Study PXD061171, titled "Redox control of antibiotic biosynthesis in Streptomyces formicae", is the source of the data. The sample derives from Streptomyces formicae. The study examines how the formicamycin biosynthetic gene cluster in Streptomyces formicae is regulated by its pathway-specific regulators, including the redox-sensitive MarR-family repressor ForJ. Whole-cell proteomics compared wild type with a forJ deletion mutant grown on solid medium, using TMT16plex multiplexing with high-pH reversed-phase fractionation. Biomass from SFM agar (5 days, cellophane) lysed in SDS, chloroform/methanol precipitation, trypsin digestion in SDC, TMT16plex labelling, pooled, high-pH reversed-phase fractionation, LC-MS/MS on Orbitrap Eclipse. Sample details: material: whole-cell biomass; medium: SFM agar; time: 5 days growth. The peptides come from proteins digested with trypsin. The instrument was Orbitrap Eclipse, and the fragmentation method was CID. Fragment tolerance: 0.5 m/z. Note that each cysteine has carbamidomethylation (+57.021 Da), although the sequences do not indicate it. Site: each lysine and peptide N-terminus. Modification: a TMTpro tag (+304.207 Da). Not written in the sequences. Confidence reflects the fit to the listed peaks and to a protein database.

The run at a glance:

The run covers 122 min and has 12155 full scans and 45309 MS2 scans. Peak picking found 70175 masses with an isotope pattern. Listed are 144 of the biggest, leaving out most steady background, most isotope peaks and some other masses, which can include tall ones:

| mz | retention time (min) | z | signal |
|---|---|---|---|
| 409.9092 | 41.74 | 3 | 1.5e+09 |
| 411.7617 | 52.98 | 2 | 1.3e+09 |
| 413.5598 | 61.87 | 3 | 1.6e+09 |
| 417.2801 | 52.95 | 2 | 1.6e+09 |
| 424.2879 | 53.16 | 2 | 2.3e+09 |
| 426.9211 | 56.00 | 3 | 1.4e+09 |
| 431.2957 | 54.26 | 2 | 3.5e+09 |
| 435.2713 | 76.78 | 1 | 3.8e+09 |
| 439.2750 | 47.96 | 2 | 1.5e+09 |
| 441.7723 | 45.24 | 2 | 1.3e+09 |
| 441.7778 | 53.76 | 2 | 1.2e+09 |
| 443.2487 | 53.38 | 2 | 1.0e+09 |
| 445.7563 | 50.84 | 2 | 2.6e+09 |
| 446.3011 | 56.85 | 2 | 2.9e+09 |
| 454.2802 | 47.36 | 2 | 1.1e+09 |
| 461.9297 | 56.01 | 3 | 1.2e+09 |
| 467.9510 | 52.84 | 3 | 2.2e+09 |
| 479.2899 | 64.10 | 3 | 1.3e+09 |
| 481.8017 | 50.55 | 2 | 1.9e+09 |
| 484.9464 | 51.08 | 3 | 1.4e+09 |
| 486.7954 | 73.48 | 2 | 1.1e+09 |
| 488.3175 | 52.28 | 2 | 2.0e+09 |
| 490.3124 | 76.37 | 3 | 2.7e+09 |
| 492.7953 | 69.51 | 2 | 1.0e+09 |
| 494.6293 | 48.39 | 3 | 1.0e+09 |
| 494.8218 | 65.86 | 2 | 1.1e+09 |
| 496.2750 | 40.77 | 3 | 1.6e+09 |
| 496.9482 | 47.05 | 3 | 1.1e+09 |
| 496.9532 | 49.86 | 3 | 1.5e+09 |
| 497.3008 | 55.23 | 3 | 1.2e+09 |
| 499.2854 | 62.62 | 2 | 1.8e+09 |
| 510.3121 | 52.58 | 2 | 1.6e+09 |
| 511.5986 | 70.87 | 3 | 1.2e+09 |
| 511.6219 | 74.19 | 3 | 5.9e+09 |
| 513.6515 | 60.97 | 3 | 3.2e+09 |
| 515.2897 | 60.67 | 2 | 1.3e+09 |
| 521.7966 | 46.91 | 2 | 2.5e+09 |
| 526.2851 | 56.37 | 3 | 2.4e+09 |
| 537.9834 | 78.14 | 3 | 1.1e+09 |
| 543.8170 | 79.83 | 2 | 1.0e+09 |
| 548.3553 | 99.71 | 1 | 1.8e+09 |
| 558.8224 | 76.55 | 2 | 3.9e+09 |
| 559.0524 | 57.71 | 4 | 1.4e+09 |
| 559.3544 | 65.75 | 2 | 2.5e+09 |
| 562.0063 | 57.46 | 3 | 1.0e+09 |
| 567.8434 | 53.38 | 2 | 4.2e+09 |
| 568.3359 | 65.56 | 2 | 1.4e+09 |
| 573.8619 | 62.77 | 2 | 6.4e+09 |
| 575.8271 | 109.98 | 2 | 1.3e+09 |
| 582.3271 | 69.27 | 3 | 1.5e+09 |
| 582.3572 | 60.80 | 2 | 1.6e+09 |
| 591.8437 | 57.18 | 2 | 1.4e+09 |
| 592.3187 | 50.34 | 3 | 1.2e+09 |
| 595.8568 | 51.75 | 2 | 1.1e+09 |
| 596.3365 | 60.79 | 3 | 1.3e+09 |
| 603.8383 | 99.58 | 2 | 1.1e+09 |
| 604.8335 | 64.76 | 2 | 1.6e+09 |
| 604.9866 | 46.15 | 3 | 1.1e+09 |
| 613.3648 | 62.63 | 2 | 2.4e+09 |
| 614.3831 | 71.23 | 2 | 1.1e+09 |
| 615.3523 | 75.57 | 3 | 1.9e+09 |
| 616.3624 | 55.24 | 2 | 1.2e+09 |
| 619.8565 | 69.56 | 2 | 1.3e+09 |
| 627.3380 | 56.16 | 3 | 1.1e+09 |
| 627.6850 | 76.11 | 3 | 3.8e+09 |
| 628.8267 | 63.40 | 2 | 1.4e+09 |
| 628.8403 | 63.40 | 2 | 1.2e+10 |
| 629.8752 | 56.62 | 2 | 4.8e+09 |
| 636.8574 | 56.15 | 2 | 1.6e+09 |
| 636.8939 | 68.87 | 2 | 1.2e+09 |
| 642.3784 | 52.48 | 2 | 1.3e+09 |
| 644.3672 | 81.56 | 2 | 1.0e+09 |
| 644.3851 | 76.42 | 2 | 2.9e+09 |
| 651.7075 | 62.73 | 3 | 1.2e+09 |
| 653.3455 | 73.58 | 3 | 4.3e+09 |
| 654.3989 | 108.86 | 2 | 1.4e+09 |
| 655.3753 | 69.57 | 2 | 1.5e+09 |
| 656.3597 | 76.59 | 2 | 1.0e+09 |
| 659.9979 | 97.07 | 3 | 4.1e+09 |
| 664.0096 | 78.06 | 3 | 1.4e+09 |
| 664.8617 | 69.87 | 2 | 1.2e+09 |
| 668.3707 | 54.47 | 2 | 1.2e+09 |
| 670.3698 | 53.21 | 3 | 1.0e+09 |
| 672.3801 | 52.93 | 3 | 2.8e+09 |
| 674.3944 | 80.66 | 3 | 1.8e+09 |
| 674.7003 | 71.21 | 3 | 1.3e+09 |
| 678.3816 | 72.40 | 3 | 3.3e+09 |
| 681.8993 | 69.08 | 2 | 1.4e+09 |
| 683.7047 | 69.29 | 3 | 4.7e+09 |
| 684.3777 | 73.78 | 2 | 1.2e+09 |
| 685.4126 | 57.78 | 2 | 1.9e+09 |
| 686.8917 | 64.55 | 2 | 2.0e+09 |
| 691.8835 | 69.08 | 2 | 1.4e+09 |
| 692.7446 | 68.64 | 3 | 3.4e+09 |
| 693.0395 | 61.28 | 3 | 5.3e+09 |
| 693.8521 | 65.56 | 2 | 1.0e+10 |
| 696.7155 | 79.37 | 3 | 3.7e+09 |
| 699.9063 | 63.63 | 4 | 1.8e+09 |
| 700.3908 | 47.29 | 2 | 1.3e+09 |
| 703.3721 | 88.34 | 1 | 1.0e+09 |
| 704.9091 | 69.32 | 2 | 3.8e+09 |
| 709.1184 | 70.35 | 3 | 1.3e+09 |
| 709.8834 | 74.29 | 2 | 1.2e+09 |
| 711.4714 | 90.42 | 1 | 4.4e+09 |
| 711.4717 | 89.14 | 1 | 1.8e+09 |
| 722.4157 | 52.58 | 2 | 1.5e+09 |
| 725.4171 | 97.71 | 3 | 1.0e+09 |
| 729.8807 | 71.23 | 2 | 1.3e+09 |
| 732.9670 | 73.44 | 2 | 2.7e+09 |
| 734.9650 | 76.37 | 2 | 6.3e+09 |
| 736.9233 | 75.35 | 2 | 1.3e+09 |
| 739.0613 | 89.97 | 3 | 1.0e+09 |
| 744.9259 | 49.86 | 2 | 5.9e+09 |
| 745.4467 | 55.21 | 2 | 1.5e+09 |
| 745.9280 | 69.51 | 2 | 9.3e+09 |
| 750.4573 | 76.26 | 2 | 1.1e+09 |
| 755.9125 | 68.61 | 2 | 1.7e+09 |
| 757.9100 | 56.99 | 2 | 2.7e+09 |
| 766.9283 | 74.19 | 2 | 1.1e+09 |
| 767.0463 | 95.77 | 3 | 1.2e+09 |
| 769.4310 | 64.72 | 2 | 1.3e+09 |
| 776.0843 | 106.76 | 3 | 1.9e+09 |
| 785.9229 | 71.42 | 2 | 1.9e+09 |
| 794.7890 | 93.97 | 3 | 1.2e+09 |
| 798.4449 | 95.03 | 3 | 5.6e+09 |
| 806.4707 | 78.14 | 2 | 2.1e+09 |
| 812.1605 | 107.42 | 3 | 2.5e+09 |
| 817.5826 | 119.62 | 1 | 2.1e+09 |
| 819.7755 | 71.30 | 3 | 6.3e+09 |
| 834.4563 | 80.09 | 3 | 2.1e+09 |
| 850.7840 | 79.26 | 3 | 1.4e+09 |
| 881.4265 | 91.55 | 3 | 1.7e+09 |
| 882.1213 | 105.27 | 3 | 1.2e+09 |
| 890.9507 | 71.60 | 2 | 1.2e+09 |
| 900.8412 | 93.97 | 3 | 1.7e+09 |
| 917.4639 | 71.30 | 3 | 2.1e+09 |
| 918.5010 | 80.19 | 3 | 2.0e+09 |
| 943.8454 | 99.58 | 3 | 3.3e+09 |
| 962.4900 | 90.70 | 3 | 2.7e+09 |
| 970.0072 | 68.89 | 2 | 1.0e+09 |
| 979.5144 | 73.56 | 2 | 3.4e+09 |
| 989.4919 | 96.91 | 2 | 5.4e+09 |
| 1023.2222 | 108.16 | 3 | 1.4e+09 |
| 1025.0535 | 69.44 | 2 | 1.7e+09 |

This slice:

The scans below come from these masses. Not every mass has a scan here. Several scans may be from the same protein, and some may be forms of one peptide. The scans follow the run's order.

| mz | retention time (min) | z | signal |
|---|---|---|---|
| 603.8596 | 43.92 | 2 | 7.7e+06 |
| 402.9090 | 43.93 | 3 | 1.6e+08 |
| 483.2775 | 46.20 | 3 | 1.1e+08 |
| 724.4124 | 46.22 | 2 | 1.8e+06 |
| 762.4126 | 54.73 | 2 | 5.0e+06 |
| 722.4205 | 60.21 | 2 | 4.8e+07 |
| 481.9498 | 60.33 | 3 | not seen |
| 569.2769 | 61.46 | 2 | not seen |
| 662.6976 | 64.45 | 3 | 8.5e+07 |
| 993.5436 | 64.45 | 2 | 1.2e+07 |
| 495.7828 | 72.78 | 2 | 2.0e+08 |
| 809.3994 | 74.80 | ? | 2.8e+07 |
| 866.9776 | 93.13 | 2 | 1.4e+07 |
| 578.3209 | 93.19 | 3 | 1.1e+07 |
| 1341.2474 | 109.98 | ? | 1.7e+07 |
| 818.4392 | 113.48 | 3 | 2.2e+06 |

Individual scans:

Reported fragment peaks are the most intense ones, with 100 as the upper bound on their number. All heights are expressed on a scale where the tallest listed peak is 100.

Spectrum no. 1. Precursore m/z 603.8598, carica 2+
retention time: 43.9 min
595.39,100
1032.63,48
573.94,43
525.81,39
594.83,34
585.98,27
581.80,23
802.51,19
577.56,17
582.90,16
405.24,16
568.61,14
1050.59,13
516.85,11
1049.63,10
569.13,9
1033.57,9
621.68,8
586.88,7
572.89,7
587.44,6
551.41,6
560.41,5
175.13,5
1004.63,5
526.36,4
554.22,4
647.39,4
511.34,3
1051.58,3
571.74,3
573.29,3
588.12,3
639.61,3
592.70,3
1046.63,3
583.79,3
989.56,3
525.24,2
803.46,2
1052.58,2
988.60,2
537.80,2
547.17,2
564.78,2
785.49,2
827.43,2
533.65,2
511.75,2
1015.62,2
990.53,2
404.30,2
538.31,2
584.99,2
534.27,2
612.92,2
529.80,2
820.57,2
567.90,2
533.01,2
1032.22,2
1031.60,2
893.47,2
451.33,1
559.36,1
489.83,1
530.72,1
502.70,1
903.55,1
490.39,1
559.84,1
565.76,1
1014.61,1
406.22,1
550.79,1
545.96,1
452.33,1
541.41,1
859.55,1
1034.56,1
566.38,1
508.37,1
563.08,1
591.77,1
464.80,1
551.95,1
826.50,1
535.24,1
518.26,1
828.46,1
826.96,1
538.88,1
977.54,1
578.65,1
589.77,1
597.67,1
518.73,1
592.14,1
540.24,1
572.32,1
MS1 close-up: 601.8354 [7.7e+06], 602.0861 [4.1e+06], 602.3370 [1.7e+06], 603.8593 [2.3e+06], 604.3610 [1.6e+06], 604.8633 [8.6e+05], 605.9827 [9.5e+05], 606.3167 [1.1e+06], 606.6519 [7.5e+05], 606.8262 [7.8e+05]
Fragment matches: 175.13 = y1, 405.24 = y3, 406.22 = y3 13C, 516.85 = b6^2, 560.41 = b2, 594.83 = parent-18^2, 647.39 = y5, 802.51 = b4, 1004.63 = a6, 1015.62 = b6-17, 1032.63 = b6, 1033.57 = b6 13C
Peptide: VRLETER - 95%
From: PRC-barrel domain-containing protein (KY5_6535, A0A291QJC0)

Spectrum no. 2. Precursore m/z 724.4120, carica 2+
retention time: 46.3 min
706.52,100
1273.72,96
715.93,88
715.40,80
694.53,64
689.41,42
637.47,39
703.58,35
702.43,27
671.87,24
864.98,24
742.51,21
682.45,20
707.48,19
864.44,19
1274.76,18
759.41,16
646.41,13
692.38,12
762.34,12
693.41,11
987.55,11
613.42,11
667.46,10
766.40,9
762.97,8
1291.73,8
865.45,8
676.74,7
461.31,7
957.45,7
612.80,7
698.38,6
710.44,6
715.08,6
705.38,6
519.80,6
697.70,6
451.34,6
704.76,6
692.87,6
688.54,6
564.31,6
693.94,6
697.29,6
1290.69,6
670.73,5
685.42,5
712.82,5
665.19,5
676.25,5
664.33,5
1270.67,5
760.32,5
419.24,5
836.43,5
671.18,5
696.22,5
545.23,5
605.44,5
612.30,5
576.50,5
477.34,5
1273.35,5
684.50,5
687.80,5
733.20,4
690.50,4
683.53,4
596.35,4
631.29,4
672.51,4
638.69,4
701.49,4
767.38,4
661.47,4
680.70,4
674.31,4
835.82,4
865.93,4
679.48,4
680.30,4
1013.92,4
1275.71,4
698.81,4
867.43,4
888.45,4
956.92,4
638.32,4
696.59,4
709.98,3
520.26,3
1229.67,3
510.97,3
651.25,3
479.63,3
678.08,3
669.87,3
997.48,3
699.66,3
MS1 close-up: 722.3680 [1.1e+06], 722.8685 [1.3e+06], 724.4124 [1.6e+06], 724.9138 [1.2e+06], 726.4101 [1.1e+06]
Fragment matches: 461.31 = b1, 545.23 = y5, 637.47 = b9^2, 646.41 = y6, 661.47 = a3, 672.51 = b3-17, 689.41 = b3, 690.50 = b3 13C, 715.40 = parent-18^2, 759.41 = y7, 760.32 = y7 13C, 888.45 = y8, 987.55 = y9, 1273.72 = b9, 1274.76 = b9 13C
Peptide: RVEITGPTDR - 90%
From: Malate synthase (J4032_12255, A0ABY3WJ87)

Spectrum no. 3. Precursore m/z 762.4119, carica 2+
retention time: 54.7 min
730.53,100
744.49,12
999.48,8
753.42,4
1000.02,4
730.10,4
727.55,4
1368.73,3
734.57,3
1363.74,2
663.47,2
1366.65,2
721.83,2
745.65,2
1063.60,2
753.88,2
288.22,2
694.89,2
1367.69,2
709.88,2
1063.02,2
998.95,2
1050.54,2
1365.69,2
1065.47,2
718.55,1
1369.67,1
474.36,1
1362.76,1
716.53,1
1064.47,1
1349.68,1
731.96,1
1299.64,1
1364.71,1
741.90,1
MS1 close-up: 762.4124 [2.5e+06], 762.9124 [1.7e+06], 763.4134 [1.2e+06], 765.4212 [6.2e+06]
Fragment matches: 288.22 = y2, 753.42 = parent-18^2, 1050.54 = b6, 1349.68 = b9
Peptide: QM(+15.99)NLNESVLR - 90%
From: Small ribosomal subunit protein bS6 (rpsF, A0ABY3WY54)

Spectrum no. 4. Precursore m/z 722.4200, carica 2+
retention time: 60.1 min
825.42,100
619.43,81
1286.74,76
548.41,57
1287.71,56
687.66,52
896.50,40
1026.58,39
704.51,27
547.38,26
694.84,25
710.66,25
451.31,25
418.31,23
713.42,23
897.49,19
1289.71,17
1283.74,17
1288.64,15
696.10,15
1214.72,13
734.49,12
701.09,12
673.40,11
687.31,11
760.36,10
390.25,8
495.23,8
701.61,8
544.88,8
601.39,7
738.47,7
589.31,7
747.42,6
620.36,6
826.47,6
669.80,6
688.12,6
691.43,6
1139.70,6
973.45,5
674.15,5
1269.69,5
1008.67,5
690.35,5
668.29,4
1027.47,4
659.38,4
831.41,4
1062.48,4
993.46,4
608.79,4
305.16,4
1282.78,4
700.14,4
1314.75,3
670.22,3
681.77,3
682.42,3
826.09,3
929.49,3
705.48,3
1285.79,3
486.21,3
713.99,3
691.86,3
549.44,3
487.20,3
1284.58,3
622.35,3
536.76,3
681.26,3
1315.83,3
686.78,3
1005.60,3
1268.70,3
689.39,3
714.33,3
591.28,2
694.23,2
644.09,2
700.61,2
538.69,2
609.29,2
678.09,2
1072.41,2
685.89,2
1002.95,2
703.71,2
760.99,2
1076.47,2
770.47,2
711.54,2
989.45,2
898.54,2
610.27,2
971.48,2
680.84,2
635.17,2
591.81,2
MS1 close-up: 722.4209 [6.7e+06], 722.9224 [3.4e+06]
Fragment matches: 390.25 = a1, 418.31 = b1, 451.31 = y1, 547.38 = b2, 548.41 = y2, 549.44 = y2 13C, 601.39 = y3-18, 619.43 = y3, 620.36 = y3 13C, 682.42 = a3, 713.42 = parent-18^2, 734.49 = y4, 825.42 = b4, 896.50 = b5, 897.49 = y5, 898.54 = y5 13C, 993.46 = b6, 1026.58 = y6, 1027.47 = y6 13C
Peptide: IEYDAPK - 99%
From: PRC-barrel domain-containing protein (KY5_6535, A0A291QJC0)

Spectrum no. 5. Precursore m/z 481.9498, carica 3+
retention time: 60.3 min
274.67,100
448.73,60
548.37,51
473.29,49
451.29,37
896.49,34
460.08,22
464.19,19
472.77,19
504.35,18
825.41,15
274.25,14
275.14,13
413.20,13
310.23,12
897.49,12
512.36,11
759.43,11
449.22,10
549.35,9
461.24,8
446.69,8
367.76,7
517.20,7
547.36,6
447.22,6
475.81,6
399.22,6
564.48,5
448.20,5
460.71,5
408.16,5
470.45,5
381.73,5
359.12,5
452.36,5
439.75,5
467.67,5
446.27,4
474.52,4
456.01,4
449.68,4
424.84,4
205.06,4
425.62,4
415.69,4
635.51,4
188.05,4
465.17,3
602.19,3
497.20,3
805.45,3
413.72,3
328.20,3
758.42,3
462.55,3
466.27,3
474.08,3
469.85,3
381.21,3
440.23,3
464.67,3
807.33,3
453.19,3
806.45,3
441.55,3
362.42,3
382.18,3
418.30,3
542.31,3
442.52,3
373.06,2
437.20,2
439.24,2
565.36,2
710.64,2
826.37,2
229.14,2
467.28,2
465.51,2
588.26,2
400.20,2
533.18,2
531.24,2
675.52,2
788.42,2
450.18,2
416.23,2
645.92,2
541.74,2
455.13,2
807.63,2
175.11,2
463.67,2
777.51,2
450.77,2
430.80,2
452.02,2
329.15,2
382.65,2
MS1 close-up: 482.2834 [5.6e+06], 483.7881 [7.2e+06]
Same neutral mass as scan 4, in a different charge state and at about the same time. The peaks in common include that scan's b1, b2, b4, b5, y1 and y2.
Fragment matches: 274.25 = b2^2, 274.67 = y2^2, 310.23 = y3^2, 413.20 = b4^2, 418.30 = b1, 448.73 = b5^2, 451.29 = y1, 547.36 = b2, 548.37 = y2, 549.35 = y2 13C, 825.41 = b4, 826.37 = b4 13C, 896.49 = b5
Peptide: IEYDAPK - 98%
From: PRC-barrel domain-containing protein (KY5_6535, A0A291QJC0)

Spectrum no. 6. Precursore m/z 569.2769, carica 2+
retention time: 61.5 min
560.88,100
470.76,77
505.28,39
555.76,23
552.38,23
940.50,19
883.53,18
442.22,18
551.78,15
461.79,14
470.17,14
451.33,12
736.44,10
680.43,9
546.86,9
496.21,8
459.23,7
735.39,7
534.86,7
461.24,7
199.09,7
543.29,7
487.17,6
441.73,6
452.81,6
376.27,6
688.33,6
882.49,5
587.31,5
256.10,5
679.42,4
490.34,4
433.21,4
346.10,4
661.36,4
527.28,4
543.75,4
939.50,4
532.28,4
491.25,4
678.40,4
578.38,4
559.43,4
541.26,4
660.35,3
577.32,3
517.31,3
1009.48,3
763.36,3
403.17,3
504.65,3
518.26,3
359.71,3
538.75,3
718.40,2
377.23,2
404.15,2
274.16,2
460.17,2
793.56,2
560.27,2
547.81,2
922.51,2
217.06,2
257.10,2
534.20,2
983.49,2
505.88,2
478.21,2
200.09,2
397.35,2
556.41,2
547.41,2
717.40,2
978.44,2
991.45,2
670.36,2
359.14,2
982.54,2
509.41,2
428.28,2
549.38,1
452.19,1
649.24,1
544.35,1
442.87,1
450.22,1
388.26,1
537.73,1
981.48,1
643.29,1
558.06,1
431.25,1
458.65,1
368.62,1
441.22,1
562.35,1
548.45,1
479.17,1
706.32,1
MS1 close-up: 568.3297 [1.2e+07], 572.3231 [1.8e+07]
Fragment matches: no ion series assigned
Peptide: no peptide assigned

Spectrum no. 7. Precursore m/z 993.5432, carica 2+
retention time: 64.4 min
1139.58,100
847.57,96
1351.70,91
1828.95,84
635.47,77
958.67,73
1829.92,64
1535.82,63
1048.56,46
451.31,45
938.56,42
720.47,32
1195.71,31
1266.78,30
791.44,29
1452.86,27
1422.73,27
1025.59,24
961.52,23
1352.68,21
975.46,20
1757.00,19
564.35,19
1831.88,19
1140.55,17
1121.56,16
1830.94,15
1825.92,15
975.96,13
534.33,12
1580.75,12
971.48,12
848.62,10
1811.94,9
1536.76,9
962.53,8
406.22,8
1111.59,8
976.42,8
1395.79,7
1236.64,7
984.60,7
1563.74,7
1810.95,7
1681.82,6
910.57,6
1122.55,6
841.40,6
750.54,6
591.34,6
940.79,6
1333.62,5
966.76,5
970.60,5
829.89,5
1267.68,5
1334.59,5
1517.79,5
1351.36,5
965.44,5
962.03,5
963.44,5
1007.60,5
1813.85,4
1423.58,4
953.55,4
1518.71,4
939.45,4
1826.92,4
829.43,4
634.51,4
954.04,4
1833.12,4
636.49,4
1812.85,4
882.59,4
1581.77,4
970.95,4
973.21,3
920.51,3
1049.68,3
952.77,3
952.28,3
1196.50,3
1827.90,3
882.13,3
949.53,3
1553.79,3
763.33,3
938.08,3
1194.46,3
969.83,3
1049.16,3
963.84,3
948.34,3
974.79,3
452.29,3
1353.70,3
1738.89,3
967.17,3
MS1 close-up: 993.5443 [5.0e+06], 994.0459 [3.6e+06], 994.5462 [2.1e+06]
Fragment matches: 406.22 = b1, 451.31 = y1, 452.29 = y1 13C, 534.33 = b2, 564.35 = y2, 591.34 = b3, 635.47 = y3, 636.49 = y3 13C, 720.47 = b4, 750.54 = y4, 791.44 = b5, 847.57 = y5, 848.62 = y5 13C, 910.57 = a6, 920.51 = b6-18, 938.56 = b6, 939.45 = b6 13C, 961.52 = y6, 984.60 = parent-18^2, 1007.60 = b7-18, 1025.59 = b7, 1048.56 = y7, 1111.59 = a8, 1121.56 = b8-18, 1139.58 = b8, 1140.55 = b8 13C, 1195.71 = y8, 1236.64 = b9, 1266.78 = y9, 1267.68 = y9 13C, 1333.62 = b10-18, 1351.70 = b10, 1352.68 = b10 13C, 1395.79 = y10, 1422.73 = b11, 1423.58 = b11 13C, 1452.86 = y11, 1517.79 = b12-18, 1535.82 = b12, 1536.76 = b12 13C, 1580.75 = y12, 1581.77 = y12 13C
Peptide: TQGEAFSNPDALK - 99%
From: PRC-barrel domain-containing protein (KY5_6535, A0A291QJC0)

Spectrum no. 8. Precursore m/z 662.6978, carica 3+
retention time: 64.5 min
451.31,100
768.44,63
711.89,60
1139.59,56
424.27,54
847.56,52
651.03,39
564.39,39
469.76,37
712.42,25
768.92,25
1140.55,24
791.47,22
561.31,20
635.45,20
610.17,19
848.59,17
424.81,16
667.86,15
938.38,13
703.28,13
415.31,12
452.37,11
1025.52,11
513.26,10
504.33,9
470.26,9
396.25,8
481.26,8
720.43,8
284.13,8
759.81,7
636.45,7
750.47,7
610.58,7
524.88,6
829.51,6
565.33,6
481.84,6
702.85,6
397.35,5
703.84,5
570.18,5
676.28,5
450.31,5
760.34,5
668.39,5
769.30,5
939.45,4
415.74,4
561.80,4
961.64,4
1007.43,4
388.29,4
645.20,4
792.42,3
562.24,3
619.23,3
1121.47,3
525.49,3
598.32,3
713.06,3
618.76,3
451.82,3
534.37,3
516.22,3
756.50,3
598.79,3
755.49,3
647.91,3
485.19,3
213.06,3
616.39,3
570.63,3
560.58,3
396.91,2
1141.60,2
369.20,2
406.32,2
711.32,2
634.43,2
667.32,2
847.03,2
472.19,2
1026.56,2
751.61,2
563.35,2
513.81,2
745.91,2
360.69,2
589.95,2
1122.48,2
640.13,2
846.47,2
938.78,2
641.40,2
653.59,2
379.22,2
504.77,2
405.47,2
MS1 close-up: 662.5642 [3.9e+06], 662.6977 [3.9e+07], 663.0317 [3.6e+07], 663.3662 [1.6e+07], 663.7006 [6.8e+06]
The same neutral mass as scan 7, in a different charge state and at about the same time. Shared peaks include that scan's b7, b8, y1, y2, y3, y4, y5 and y6.
Fragment matches: 396.25 = b5^2, 406.32 = b1, 424.27 = y5^2, 451.31 = y1, 469.76 = b6^2, 481.26 = y6^2, 504.33 = b7-18^2, 513.26 = b7^2, 524.88 = y7^2, 534.37 = b2, 561.31 = b8-18^2, 564.39 = y2, 565.33 = y2 13C, 598.32 = y8^2, 635.45 = y3, 636.45 = y3 13C, 711.89 = b11^2, 720.43 = b4, 750.47 = y4, 751.61 = y4 13C, 768.44 = b12^2, 791.47 = b5, 792.42 = b5 13C, 829.51 = y5-18, 847.56 = y5, 848.59 = y5 13C, 938.38 = b6, 961.64 = y6, 1025.52 = b7, 1026.56 = b7 13C, 1139.59 = b8, 1140.55 = b8 13C
Peptide: TQGEAFSNPDALK - 99%
From: PRC-barrel domain-containing protein (KY5_6535, A0A291QJC0)

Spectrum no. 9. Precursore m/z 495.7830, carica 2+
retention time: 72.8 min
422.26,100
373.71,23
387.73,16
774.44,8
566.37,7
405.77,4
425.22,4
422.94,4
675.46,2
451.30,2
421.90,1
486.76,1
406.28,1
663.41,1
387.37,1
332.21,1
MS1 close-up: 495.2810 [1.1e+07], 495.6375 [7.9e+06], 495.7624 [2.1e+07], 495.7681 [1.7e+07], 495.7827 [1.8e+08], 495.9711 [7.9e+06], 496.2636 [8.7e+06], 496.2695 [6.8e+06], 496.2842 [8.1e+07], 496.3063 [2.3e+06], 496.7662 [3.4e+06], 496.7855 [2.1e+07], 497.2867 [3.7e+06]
Fragment matches: no ion series assigned
Peptide: no peptide assigned

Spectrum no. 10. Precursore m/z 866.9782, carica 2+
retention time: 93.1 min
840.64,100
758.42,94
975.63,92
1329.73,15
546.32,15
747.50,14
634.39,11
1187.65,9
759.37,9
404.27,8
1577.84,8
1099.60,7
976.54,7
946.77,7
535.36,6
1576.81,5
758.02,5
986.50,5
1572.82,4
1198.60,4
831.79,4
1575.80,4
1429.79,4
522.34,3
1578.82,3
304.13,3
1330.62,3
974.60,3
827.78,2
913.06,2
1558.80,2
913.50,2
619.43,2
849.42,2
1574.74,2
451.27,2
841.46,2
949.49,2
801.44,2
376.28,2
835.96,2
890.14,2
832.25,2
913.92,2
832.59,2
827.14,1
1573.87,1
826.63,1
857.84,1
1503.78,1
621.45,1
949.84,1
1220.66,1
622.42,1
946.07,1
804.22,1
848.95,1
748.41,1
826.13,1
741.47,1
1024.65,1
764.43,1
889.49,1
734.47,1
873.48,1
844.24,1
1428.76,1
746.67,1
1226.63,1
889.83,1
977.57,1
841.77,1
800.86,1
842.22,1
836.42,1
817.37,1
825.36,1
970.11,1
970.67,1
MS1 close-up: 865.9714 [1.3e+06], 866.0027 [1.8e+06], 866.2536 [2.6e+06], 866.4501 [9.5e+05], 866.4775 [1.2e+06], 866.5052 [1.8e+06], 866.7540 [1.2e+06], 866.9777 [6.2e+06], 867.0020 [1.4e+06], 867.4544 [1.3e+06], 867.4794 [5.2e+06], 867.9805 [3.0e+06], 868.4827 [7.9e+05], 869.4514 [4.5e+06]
Fragment matches: 304.13 = y2, 404.27 = b1, 535.36 = b2, 546.32 = y4, 634.39 = b3, 747.50 = b4, 748.41 = b4 13C, 758.42 = y6, 759.37 = y6 13C, 975.63 = b6, 976.54 = b6 13C, 986.50 = y8, 1099.60 = y9, 1187.65 = b8, 1198.60 = y10, 1329.73 = y11, 1330.62 = y11 13C, 1429.79 = b10, 1558.80 = b11
Peptide: VMVILDPDLEER - 99%
From: Small ribosomal subunit protein bS6 (rpsF, A0ABY3WY54)

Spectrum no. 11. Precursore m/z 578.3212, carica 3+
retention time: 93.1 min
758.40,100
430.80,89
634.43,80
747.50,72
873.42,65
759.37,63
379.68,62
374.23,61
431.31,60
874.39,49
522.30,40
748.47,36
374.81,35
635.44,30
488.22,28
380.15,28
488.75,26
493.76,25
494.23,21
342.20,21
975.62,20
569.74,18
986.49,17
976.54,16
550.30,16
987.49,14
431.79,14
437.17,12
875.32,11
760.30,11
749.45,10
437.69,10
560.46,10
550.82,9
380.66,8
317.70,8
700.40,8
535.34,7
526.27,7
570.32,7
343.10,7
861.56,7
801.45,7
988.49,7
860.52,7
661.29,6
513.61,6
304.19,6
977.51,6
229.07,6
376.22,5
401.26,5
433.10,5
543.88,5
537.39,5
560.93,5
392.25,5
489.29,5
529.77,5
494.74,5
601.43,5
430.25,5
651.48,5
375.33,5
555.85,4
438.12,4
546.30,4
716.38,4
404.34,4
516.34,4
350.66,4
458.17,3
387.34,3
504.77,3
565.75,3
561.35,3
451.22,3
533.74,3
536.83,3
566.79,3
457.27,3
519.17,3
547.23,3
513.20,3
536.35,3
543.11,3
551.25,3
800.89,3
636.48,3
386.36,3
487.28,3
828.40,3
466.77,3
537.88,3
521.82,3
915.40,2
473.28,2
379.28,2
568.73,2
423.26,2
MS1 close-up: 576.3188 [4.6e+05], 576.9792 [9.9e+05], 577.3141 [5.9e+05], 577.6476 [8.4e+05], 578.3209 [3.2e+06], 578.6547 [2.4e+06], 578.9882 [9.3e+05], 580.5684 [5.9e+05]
The same neutral mass as scan 10, at another charge and at about the same time. The peaks in common include that scan's b2, b3, b4, b6, y2, y4, y6 and y8.
Fragment matches: 304.19 = y2, 379.68 = y6^2, 404.34 = b1, 437.17 = y7^2, 488.22 = b6^2, 493.76 = y8^2, 535.34 = b2, 536.35 = b2 13C, 546.30 = y4, 550.30 = y9^2, 634.43 = b3, 635.44 = b3 13C, 661.29 = y5, 747.50 = b4, 748.47 = b4 13C, 758.40 = y6, 759.37 = y6 13C, 860.52 = b5, 873.42 = y7, 975.62 = b6, 986.49 = y8
Peptide: VMVILDPDLEER - 99%
From: Small ribosomal subunit protein bS6 (rpsF, A0ABY3WY54)

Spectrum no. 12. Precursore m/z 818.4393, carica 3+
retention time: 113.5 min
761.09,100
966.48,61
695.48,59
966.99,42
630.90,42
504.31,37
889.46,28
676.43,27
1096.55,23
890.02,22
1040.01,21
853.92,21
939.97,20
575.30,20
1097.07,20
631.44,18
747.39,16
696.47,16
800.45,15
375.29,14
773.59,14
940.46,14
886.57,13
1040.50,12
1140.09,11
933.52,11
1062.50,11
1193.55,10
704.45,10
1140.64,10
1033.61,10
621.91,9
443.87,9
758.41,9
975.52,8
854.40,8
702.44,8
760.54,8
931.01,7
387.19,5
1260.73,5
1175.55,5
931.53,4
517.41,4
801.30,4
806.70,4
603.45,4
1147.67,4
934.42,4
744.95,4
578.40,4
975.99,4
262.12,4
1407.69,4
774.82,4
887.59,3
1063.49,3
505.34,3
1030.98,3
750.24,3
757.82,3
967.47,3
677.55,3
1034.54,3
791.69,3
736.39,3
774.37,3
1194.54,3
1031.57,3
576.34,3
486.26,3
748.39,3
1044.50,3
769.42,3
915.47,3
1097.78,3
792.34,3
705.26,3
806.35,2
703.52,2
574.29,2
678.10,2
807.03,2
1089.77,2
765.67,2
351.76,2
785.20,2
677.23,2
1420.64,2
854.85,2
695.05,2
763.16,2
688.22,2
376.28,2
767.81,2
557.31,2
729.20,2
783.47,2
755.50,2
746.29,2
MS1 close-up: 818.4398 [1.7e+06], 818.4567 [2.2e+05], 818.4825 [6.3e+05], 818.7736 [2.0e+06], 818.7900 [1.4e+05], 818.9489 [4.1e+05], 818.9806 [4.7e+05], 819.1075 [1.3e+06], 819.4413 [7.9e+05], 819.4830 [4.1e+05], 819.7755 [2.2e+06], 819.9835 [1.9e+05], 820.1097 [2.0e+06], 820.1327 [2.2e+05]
Fragment matches: 262.12 = y2, 375.29 = y3, 376.28 = y3 13C, 443.87 = b7^2, 486.26 = y4-18, 504.31 = y4, 505.34 = y4 13C, 575.30 = y5, 576.34 = y5 13C, 603.45 = b4, 621.91 = b10-18^2, 630.90 = b10^2, 676.43 = y6, 702.44 = b5, 703.52 = b5 13C, 747.39 = y7, 748.39 = y7 13C, 761.09 = b12^2, 773.59 = b6, 800.45 = y8-18, 801.30 = y8-18 13C, 853.92 = b14^2, 886.57 = b7, 887.59 = b7 13C, 889.46 = b15^2, 915.47 = y9-18, 933.52 = y9, 934.42 = y9 13C, 939.97 = b16^2, 966.48 = b17-18^2, 975.52 = b17^2, 1033.61 = b8, 1034.54 = b8 13C, 1040.01 = b18^2, 1044.50 = y10-18, 1062.50 = y10, 1063.49 = y10 13C, 1096.55 = b19^2, 1140.09 = b20^2, 1147.67 = b9, 1175.55 = y11-18, 1193.55 = y11, 1194.54 = y11 13C, 1260.73 = b10, 1420.64 = y13
Peptide: GLGAVAIFNLMEDAATAEISR - 99%
From: Malate synthase (J4032_12255, A0ABY3WJ87)

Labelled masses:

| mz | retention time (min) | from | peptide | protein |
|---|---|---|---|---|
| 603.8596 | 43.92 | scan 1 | VRLETER | PRC-barrel domain-containing protein (A0A291QJC0) |
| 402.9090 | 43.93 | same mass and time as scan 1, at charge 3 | VRLETER | PRC-barrel domain-containing protein (A0A291QJC0) |
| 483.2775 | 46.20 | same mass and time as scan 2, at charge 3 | RVEITGPTDR | Malate synthase (A0ABY3WJ87) |
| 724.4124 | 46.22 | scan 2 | RVEITGPTDR | Malate synthase (A0ABY3WJ87) |
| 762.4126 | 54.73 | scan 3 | QM(+15.99)NLNESVLR | rpsF |
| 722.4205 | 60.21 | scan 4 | IEYDAPK | PRC-barrel domain-containing protein (A0A291QJC0) |
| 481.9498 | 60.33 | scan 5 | IEYDAPK | PRC-barrel domain-containing protein (A0A291QJC0) |
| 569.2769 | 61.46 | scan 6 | no label | - |
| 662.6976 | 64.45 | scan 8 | TQGEAFSNPDALK | PRC-barrel domain-containing protein (A0A291QJC0) |
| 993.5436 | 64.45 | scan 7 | TQGEAFSNPDALK | PRC-barrel domain-containing protein (A0A291QJC0) |
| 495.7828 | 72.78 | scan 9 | no label | - |
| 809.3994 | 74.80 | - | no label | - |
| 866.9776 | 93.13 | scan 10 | VMVILDPDLEER | rpsF |
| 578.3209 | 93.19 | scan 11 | VMVILDPDLEER | rpsF |
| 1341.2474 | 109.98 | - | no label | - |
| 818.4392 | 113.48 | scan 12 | GLGAVAIFNLMEDAATAEISR | Malate synthase (A0ABY3WJ87) |

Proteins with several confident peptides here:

- Scans 1, 4, 5, 7 and 8: 3 peptides of PRC-barrel domain-containing protein (KY5_6535, A0A291QJC0). These scans cover residues 2-14, 263-269 and 285-291 of its 313 residues.
- Scans 2 and 12: 2 peptides of Malate synthase (J4032_12255, A0ABY3WJ87). These scans cover residues 91-100 and 441-461 of its 540 residues.
- Scans 3, 10 and 11: 2 peptides of Small ribosomal subunit protein bS6 (rpsF, A0ABY3WY54). These scans cover residues 6-17 and 78-87 of its 96 residues.